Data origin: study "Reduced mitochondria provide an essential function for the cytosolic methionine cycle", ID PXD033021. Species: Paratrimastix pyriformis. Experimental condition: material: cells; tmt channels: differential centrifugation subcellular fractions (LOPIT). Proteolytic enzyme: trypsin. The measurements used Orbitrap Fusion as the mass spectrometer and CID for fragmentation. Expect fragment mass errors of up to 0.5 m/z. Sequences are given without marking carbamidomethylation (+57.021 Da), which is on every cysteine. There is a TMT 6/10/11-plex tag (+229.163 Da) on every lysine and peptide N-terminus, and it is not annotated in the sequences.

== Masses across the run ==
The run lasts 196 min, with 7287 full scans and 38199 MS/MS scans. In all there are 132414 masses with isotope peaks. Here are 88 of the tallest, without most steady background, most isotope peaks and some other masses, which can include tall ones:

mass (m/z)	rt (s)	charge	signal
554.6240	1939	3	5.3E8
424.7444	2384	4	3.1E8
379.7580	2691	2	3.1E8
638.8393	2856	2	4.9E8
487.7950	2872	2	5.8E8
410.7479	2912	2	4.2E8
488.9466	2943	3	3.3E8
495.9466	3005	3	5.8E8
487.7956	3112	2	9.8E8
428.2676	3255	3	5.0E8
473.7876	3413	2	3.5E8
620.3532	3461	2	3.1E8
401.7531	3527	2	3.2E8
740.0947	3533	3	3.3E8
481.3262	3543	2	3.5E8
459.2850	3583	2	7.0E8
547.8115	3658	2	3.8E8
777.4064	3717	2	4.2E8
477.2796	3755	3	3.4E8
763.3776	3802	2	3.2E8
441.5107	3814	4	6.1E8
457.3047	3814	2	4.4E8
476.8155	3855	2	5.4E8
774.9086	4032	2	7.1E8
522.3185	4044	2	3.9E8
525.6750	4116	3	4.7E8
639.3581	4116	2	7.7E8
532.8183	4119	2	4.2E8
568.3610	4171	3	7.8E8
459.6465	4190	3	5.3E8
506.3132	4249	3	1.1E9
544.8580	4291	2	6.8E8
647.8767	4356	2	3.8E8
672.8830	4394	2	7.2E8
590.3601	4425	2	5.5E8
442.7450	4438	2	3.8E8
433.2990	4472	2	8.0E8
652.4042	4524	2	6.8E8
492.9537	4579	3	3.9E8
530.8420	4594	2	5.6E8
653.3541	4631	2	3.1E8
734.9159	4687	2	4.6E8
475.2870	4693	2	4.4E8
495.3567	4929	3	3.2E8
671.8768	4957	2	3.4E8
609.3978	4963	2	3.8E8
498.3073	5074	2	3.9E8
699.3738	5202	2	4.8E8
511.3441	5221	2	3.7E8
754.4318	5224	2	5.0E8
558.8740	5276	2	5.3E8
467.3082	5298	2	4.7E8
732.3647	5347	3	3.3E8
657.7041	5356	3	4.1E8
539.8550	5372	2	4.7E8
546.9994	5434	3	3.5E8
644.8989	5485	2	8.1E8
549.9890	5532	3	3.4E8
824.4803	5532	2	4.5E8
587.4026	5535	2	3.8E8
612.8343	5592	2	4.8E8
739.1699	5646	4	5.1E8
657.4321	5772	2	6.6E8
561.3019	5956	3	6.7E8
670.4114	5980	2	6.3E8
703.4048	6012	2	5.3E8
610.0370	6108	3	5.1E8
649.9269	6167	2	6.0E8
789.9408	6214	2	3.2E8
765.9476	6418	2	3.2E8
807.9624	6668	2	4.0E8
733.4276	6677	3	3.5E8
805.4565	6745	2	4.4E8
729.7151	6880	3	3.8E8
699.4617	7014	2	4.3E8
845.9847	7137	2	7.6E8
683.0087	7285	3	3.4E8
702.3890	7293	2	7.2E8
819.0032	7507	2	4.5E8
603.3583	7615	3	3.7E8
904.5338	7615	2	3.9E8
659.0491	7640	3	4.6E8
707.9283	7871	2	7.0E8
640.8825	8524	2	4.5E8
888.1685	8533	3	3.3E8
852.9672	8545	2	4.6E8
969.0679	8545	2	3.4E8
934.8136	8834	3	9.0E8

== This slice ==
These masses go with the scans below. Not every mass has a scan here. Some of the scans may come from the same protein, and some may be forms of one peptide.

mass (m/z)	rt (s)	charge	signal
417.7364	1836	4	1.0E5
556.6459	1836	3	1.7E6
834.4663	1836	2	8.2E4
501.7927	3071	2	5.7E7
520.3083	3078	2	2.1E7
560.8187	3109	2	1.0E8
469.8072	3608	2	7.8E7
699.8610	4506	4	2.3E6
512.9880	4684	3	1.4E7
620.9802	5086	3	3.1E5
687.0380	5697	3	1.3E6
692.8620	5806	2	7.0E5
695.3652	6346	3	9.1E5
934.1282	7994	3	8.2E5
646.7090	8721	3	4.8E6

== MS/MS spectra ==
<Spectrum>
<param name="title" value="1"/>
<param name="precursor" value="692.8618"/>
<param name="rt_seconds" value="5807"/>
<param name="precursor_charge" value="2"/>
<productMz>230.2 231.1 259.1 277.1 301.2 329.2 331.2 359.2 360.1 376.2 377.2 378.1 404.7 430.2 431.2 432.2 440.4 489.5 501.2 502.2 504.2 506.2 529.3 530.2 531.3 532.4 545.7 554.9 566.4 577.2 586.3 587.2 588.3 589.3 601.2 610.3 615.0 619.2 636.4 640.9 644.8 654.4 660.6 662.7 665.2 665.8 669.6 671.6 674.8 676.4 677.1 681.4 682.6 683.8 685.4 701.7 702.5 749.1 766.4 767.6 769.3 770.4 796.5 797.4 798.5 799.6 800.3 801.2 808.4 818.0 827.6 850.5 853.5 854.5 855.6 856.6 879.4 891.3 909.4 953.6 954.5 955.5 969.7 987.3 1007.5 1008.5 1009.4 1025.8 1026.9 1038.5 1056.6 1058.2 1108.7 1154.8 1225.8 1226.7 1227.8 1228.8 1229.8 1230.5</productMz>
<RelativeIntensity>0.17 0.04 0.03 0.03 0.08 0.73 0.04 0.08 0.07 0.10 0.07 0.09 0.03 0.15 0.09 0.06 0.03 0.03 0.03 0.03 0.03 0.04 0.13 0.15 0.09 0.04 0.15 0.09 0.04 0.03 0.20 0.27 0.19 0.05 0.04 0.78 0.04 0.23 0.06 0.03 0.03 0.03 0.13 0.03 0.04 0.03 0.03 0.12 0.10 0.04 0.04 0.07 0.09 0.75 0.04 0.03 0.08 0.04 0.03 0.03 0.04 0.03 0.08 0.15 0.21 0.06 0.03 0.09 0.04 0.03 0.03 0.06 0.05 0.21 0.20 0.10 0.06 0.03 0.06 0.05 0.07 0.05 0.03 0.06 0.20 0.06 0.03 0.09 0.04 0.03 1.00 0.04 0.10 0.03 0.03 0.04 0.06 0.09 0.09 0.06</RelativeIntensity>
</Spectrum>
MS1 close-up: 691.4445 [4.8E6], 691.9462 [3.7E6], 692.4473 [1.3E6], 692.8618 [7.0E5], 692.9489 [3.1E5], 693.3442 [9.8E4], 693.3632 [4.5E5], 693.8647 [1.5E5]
Proposed sequence: VPPLGDAQTEE
ID confidence: good
Protein: BIVM-ERCC5 protein (PAPYR_143, A0ABQ8UUZ5)
What each peak is: y2 +EE at 277.1 | y3 +T at 378.1 | y4 +Q at 506.2 | y5 +A at 577.2 | y10 at 1056.6 | b1 +V at 329.2 | b4 +PPL at 636.4 | b6 +GD at 808.4 | b8 +AQ at 1007.5 | b9 +T at 1108.7 | y2-H2O at 259.1 | y10-H2O at 1038.5 | a1 at 301.2 | prec-H2O 2+ at 683.8 | b8 isotope at 1008.5

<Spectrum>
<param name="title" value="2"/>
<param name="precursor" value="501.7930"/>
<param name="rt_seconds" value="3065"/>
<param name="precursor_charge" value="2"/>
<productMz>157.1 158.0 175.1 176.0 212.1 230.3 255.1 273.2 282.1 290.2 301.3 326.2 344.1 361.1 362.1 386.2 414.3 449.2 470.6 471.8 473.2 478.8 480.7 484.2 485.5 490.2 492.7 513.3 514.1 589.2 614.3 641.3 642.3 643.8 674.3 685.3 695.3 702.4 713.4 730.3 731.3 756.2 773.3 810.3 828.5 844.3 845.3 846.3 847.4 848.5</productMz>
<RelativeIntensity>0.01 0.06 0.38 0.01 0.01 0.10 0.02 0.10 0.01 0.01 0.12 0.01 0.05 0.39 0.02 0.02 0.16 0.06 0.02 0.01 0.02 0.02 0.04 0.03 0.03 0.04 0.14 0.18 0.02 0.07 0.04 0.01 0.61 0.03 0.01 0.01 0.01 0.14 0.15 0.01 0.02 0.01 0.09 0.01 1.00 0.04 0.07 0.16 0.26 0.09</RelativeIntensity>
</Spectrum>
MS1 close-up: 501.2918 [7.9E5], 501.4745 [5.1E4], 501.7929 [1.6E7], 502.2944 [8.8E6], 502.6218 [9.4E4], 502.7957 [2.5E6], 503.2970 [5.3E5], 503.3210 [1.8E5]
Proposed sequence: ALVEADR
ID confidence: firm
Protein: Pyruvate:ferredoxin oxidoreductase (PAPYR_13313, A0ABQ8U3Y7)
What each peak is: y1 +R at 175.1 | y3 +AD at 361.1 | y4 +E at 490.2 | y5 +V at 589.2 | y6 +L at 702.4 | b1 +A at 301.3 | b2 +L at 414.3 | b3 +V at 513.3 | b4 +E at 642.3 | b5 +A at 713.4 | b6 +D at 828.5 | y1-NH3 at 158.0 | y3-NH3 at 344.1 | a1 at 273.2 | a3 at 485.5 | a4 at 614.3 | prec-H2O 2+ at 492.7 | y3 isotope at 362.1 | b3 isotope at 514.1

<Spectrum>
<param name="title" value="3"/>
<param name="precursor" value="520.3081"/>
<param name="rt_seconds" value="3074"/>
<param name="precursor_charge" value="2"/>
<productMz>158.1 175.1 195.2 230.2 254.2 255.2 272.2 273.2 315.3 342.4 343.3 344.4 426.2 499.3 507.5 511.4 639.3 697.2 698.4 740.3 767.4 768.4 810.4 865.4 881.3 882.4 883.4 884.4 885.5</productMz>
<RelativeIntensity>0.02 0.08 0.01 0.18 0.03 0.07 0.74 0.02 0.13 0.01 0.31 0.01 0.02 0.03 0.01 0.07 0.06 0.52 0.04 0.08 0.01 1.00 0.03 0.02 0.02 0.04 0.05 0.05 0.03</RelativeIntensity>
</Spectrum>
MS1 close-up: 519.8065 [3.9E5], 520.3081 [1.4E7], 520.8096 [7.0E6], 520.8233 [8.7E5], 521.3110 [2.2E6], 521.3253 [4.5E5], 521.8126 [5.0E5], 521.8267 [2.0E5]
Proposed sequence: LPAQEPR
ID confidence: firm
Protein: Cofilin (PAPYR_2165, A0ABQ8UTA7)
What each peak is: y1 +R at 175.1 | y2 +P at 272.2 | y6 at 697.2 | b1 +L at 343.3 | b4 +PAQ at 639.3 | b5 +E at 768.4 | b6 +P at 865.4 | y1-NH3 at 158.1 | y2-H2O at 254.2 | y2-NH3 at 255.2 | a1 at 315.3 | a5 at 740.3 | y6 isotope at 698.4

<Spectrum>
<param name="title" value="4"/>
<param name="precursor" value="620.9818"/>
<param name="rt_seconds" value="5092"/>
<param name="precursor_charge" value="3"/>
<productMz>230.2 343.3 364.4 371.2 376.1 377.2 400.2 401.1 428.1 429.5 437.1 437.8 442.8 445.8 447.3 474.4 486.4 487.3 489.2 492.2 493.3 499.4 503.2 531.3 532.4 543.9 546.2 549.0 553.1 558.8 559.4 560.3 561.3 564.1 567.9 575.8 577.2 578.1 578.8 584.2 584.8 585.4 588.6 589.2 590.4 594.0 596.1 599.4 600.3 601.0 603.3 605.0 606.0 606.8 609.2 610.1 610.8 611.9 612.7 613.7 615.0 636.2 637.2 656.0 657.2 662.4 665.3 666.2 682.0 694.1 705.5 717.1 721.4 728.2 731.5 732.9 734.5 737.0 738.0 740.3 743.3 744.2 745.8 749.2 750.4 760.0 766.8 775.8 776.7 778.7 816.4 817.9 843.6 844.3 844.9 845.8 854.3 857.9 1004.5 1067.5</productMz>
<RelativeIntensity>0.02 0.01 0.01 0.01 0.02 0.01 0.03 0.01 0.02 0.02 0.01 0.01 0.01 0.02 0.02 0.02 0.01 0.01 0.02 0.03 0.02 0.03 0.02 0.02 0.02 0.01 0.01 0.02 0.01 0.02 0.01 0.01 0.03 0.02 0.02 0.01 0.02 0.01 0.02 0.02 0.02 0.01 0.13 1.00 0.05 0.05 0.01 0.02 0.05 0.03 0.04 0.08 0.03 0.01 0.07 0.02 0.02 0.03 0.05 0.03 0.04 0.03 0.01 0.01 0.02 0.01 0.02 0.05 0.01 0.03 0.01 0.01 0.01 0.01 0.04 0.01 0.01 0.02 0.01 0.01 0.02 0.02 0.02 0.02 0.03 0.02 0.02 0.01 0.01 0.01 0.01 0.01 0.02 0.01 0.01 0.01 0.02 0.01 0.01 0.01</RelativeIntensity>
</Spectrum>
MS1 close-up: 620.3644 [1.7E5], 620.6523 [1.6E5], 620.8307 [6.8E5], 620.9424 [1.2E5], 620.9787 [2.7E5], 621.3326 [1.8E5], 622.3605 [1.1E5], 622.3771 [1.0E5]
Proposed sequence: QQIQYGGYYMGPAR
ID confidence: good
Protein: F-box domain-containing protein (PAPYR_3496, A0ABQ8UMQ5)
What each peak is: y4 at 400.2 | y5 +M at 531.3 | y7 2+ +YY at 429.5 | y10 2+ +YGG at 567.9 | b3 +QQI at 599.4 | b10 2+ at 731.5 | b11 2+ +G at 760.0 | y4 isotope at 401.1

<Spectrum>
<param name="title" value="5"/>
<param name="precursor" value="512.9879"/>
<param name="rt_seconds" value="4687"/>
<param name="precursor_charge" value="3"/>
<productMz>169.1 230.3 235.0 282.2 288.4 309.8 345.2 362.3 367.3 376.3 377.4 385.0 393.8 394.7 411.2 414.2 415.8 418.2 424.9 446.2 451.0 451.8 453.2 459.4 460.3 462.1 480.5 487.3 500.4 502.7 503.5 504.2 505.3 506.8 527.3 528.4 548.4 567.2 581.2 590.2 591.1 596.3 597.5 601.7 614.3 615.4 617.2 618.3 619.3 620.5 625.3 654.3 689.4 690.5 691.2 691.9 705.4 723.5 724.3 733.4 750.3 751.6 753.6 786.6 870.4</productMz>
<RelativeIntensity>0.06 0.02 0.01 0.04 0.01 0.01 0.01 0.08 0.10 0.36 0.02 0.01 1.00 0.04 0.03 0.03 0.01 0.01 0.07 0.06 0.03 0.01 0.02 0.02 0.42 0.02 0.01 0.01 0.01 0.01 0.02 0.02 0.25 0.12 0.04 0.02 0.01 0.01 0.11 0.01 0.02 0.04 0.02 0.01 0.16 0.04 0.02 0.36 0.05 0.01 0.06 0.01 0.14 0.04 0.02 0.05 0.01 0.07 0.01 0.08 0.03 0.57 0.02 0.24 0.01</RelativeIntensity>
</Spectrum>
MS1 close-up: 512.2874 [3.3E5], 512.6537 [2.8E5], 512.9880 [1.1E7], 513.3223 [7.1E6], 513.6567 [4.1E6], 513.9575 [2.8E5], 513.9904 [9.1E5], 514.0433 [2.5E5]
Proposed sequence: LALSHPALEK
ID confidence: firm
Protein: F-box domain-containing protein (PAPYR_3496, A0ABQ8UMQ5)
What each peak is: y2 +EK at 505.3 | y3 +L at 618.3 | y4 +A at 689.4 | y5 +P at 786.6 | y5 2+ at 393.8 | b2 +LA at 414.2 | b3 +L at 527.3 | b4 +S at 614.3 | b5 +H at 751.6 | b6 2+ +P at 424.9 | b7 2+ +A at 460.3 | b9 2+ +LE at 581.2 | b4-H2O at 596.3 | b5-H2O at 733.4 | b5-H2O 2+ at 367.3 | y1 or b5 2+ at 376.3 | b3 isotope at 528.4 | b4 isotope at 615.4 | y3 isotope at 619.3 | y4 isotope at 690.5

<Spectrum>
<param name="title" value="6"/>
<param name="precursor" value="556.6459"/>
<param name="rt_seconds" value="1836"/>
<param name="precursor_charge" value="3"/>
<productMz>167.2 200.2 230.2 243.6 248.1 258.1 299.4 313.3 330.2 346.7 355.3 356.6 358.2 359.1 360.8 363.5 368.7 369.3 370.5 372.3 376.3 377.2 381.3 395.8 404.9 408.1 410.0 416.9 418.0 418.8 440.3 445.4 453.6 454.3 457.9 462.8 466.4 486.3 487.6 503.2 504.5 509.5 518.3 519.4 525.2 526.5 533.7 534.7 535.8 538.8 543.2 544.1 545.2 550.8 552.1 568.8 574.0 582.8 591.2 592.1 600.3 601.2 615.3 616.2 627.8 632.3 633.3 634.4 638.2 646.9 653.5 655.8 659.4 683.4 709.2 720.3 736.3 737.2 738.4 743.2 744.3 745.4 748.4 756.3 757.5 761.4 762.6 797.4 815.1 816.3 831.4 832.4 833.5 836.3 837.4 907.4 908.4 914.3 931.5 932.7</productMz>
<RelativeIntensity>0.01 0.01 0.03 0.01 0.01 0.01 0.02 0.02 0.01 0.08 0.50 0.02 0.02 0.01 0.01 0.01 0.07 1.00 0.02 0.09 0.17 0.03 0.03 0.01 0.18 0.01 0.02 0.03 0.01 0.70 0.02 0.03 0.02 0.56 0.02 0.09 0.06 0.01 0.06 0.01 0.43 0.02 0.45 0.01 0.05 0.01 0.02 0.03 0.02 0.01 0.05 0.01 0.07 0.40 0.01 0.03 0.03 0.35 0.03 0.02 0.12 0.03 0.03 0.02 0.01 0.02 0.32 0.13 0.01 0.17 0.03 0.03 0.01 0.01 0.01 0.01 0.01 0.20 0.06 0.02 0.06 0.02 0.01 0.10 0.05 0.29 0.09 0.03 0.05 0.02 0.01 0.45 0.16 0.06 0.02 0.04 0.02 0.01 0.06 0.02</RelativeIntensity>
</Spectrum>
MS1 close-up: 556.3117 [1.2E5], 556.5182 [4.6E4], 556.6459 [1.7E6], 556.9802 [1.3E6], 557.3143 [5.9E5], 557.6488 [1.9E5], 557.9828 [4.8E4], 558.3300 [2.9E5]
Proposed sequence: QGQGHVAQEQK
ID confidence: firm
Protein: Pyruvate:ferredoxin oxidoreductase (PAPYR_13313, A0ABQ8U3Y7)
What each peak is: y1 +K at 376.3 | y2 +Q at 504.5 | y3 +E at 633.3 | y4 +Q at 761.4 | y5 +A at 832.4 | y5 2+ at 416.9 | y6 +V at 931.5 | y6 2+ at 466.4 | y7 2+ +H at 534.7 | y10 2+ +GQG at 655.8 | b3 +QGQ at 543.2 | b4 +G at 600.3 | b5 +H at 737.2 | b5 2+ at 369.3 | b6 2+ +V at 418.8 | b7 +A at 907.4 | b7 2+ at 454.3 | b8 2+ +Q at 518.3 | b9 2+ +E at 582.8 | y3-H2O at 615.3 | b3-H2O at 525.2 | b10 2+ or y10-H2O 2+ at 646.9 | prec-H2O 3+ at 550.8 | y1 isotope at 377.2 | b3 isotope at 544.1 | b4 isotope at 601.2 | y3 isotope at 634.4 | b5 isotope at 738.4 | y4 isotope at 762.6 | y5 isotope at 833.5 | b7 isotope at 908.4

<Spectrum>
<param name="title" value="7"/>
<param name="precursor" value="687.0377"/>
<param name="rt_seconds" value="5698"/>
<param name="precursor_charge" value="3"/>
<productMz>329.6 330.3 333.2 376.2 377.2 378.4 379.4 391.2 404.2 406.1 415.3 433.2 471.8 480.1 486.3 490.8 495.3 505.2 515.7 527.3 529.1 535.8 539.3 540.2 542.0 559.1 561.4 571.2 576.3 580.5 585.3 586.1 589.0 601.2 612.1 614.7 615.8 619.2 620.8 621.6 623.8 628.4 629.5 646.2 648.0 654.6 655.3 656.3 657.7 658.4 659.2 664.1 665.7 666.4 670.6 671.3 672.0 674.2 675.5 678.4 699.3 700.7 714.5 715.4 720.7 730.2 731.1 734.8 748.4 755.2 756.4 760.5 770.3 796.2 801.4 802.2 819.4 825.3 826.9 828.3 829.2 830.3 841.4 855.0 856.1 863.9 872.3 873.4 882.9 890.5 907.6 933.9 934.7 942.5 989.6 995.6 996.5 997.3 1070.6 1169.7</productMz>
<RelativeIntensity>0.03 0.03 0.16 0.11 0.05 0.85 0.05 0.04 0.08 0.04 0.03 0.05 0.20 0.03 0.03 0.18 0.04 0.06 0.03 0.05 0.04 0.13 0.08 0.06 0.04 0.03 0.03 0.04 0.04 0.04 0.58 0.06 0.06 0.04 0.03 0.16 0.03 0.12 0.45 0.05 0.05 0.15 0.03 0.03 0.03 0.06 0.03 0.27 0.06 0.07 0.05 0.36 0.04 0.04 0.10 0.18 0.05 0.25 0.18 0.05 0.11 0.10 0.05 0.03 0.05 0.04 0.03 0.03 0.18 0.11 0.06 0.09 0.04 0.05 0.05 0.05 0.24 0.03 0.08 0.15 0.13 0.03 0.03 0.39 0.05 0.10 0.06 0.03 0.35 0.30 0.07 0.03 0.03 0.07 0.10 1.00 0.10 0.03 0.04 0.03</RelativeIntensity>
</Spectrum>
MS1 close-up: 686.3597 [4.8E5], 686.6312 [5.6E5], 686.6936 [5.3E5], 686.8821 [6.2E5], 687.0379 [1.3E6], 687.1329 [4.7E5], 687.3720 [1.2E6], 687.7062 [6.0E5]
Proposed sequence: no confident match

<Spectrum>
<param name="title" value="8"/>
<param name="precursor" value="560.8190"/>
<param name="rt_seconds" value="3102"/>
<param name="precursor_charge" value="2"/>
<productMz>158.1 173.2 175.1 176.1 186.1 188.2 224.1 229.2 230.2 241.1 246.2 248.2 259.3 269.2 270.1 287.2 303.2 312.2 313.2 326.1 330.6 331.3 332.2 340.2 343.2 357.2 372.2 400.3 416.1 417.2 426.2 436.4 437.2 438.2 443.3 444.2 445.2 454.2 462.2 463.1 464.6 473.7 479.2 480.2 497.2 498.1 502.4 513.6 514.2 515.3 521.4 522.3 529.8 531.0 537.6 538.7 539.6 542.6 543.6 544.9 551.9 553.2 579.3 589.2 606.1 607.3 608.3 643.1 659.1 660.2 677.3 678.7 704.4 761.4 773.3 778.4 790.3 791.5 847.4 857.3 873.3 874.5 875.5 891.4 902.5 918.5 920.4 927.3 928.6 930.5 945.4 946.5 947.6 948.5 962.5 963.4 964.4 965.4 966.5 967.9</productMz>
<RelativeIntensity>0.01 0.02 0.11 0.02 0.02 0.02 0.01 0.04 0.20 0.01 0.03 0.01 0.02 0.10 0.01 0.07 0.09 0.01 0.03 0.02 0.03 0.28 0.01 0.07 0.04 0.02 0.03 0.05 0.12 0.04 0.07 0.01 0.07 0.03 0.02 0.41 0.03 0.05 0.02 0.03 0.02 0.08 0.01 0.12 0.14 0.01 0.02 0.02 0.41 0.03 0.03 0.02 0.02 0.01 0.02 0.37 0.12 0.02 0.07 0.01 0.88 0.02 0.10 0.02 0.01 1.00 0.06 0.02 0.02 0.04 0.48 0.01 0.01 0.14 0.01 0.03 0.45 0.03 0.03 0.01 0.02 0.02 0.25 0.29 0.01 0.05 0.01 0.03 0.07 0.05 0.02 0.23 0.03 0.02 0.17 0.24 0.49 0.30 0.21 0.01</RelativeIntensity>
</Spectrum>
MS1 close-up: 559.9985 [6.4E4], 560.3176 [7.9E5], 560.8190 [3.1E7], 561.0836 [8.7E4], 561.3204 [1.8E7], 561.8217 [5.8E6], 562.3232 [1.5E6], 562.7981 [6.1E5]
Proposed sequence: TIYPGNAR
ID confidence: firm
Protein: Cofilin (PAPYR_2165, A0ABQ8UTA7)
What each peak is: y1 +R at 175.1 | y2 +A at 246.2 | y5 +PGN at 514.2 | y6 +Y at 677.3 | y7 +I at 790.3 | b1 +T at 331.3 | b2 +I at 444.2 | b3 +Y at 607.3 | b5 +PG at 761.4 | b6 +N at 875.5 | b7 +A at 946.5 | y3-NH3 at 343.2 | y5-NH3 at 497.2 | y6-NH3 at 660.2 | b2-H2O at 426.2 | a1 at 303.2 | a2 at 416.1 | a3 at 579.3 | a6 at 847.4 | a7 at 918.5 | prec-H2O 2+ at 551.9 | b2 isotope at 445.2 | y5-NH3 isotope at 498.1 | y5 isotope at 515.3 | b3 isotope at 608.3 | y7 isotope at 791.5 | b7 isotope at 947.6

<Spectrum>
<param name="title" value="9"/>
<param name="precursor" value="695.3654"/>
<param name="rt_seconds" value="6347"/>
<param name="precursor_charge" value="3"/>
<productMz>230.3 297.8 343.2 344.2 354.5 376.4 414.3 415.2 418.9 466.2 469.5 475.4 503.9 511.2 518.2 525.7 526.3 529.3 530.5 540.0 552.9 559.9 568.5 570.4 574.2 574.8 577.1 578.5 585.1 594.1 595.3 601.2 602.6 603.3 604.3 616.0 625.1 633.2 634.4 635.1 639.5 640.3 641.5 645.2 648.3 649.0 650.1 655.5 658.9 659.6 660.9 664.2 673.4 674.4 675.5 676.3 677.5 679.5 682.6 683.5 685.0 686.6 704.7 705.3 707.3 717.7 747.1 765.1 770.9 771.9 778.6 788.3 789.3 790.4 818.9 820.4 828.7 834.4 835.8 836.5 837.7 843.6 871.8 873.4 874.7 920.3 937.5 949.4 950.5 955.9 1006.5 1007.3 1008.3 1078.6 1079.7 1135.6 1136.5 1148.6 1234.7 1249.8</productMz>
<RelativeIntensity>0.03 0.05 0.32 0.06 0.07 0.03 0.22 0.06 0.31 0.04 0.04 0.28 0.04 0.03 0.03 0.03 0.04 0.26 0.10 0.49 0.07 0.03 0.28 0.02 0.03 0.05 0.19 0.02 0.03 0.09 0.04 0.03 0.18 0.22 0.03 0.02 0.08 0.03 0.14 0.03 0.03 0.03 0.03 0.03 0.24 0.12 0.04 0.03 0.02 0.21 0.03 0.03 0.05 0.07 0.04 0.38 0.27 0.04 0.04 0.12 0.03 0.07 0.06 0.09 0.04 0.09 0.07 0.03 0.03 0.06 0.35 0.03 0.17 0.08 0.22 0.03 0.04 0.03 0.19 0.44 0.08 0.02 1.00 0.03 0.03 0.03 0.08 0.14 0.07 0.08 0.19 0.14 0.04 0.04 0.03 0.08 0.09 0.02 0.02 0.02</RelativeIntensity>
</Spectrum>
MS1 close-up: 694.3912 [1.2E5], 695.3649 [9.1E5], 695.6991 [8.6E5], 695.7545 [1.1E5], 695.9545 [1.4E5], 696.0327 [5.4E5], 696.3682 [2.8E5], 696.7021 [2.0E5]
Proposed sequence: HVQLELEGCLFDAPAR
ID confidence: firm
Protein: F-box domain-containing protein (PAPYR_3496, A0ABQ8UMQ5)
What each peak is: y3 +PAR at 343.2 | y4 +A at 414.3 | y5 +D at 529.3 | y6 +F at 676.3 | y7 +L at 789.3 | y8 +C at 949.4 | y9 +G at 1006.5 | y9 2+ at 503.9 | y11 2+ +LE at 625.1 | b4 at 707.3 | b5 2+ +E at 418.9 | b7 +LE at 1078.6 | b7 2+ at 540.0 | b9 2+ +GC at 648.3 | b10 2+ +L at 705.3 | b11 2+ +F at 778.6 | b12 2+ +D at 835.8 | b13 2+ +A at 871.8 | y8 2+ or b6 2+ at 475.4 | b8 2+ or y10 2+ at 568.5 | y4 isotope at 415.2 | y5 isotope at 530.5 | y7 isotope at 790.4 | y8 isotope at 950.5 | y9 isotope at 1007.3 | b7 isotope at 1079.7

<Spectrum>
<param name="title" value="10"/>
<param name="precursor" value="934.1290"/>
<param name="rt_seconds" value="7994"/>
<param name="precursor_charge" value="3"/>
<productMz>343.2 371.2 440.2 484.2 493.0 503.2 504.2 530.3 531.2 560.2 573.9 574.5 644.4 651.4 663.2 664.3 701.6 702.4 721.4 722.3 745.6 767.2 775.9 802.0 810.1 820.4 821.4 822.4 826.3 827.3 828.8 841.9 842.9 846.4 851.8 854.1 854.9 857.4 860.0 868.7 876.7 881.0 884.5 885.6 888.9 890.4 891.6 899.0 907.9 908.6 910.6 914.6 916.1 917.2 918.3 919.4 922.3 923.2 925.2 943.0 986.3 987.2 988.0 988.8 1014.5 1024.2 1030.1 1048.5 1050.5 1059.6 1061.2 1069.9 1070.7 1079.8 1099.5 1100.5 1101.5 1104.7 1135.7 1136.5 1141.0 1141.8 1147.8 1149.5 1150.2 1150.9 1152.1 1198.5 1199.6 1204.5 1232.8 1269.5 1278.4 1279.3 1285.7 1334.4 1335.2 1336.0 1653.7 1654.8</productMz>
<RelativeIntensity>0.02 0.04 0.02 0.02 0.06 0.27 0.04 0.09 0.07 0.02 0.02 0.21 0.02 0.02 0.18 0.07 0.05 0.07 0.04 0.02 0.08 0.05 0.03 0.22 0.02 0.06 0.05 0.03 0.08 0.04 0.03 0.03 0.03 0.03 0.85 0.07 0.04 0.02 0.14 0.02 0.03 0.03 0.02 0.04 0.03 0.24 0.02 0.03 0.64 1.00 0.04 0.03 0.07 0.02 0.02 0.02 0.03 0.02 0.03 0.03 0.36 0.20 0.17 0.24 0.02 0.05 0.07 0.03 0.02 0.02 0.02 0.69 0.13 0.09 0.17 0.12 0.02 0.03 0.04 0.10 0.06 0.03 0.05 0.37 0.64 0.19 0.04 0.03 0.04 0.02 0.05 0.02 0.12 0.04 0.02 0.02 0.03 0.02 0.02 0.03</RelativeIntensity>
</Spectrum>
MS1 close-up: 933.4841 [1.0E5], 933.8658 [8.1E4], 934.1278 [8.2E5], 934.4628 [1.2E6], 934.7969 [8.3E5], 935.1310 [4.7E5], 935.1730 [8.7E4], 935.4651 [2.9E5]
Proposed sequence: ALVEADRYPGTSLVICYCPCIN
ID confidence: firm
Protein: Pyruvate:ferredoxin oxidoreductase (PAPYR_13313, A0ABQ8U3Y7)
What each peak is: y4 at 503.2 | y5 +C at 663.2 | y6 +Y at 826.3 | y7 +C at 986.3 | y8 +I at 1099.5 | y9 +V at 1198.5 | y14 at 1653.7 | y18 2+ at 1079.8 | b8 at 1147.8 | b8 2+ at 574.5 | b10 2+ +PG at 651.4 | b12 2+ +TS at 745.6 | b13 2+ +L at 802.0 | b14 2+ +V at 851.8 | b15 2+ +I at 907.9 | b17 2+ +CY at 1069.9 | b18 2+ +C at 1149.5 | b20 2+ +PC at 1278.4 | y4 isotope at 504.2 | y5 isotope at 664.3 | y6 isotope at 827.3 | y8 isotope at 1100.5

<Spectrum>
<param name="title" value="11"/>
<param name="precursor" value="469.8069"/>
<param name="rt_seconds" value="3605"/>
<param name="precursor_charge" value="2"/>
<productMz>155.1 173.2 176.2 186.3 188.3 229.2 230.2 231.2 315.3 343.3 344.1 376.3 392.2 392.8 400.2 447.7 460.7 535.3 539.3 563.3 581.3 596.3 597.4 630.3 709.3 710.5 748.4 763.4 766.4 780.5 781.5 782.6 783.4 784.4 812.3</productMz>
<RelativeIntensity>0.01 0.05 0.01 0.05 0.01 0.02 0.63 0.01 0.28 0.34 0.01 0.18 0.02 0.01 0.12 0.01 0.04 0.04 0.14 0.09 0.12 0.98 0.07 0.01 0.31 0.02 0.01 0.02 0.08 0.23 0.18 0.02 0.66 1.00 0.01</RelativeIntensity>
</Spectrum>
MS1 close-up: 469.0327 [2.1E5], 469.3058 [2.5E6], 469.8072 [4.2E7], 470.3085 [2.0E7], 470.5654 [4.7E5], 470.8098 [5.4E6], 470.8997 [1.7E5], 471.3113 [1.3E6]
Proposed sequence: none found

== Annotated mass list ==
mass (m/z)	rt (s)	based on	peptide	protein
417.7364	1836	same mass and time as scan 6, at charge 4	QGQGHVAQEQK	Pyruvate:ferredoxin oxidoreductase (A0ABQ8U3Y7)
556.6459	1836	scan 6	QGQGHVAQEQK	Pyruvate:ferredoxin oxidoreductase (A0ABQ8U3Y7)
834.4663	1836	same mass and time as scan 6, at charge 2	QGQGHVAQEQK	Pyruvate:ferredoxin oxidoreductase (A0ABQ8U3Y7)
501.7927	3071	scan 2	ALVEADR	Pyruvate:ferredoxin oxidoreductase (A0ABQ8U3Y7)
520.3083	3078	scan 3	LPAQEPR	Cofilin (A0ABQ8UTA7)
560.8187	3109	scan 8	TIYPGNAR	Cofilin (A0ABQ8UTA7)
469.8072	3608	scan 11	no label	-
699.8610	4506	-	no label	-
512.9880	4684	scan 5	LALSHPALEK	F-box domain-containing protein (A0ABQ8UMQ5)
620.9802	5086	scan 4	QQIQYGGYYMGPAR	F-box domain-containing protein (A0ABQ8UMQ5)
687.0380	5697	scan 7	no label	-
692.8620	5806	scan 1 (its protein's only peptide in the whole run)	VPPLGDAQTEE	BIVM-ERCC5 protein (A0ABQ8UUZ5) (rests on one peptide)
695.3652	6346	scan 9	HVQLELEGCLFDAPAR	F-box domain-containing protein (A0ABQ8UMQ5)
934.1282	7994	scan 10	ALVEADRYPGTSLVICYCPCIN	Pyruvate:ferredoxin oxidoreductase (A0ABQ8U3Y7)
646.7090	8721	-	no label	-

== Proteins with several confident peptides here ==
- Scans 2, 6 and 10: 3 peptides of Pyruvate:ferredoxin oxidoreductase (PAPYR_13313, A0ABQ8U3Y7). These scans cover residues 26-47 and 52-62 of its 162 residues.
- Scans 3 and 8: 2 peptides of Cofilin (PAPYR_2165, A0ABQ8UTA7). These scans cover residues 56-62 and 97-104 of its 140 residues.
- Scans 4, 5 and 9: 3 peptides of F-box domain-containing protein (PAPYR_3496, A0ABQ8UMQ5). These scans cover residues 213-226, 780-795 and 800-809 of its 845 residues.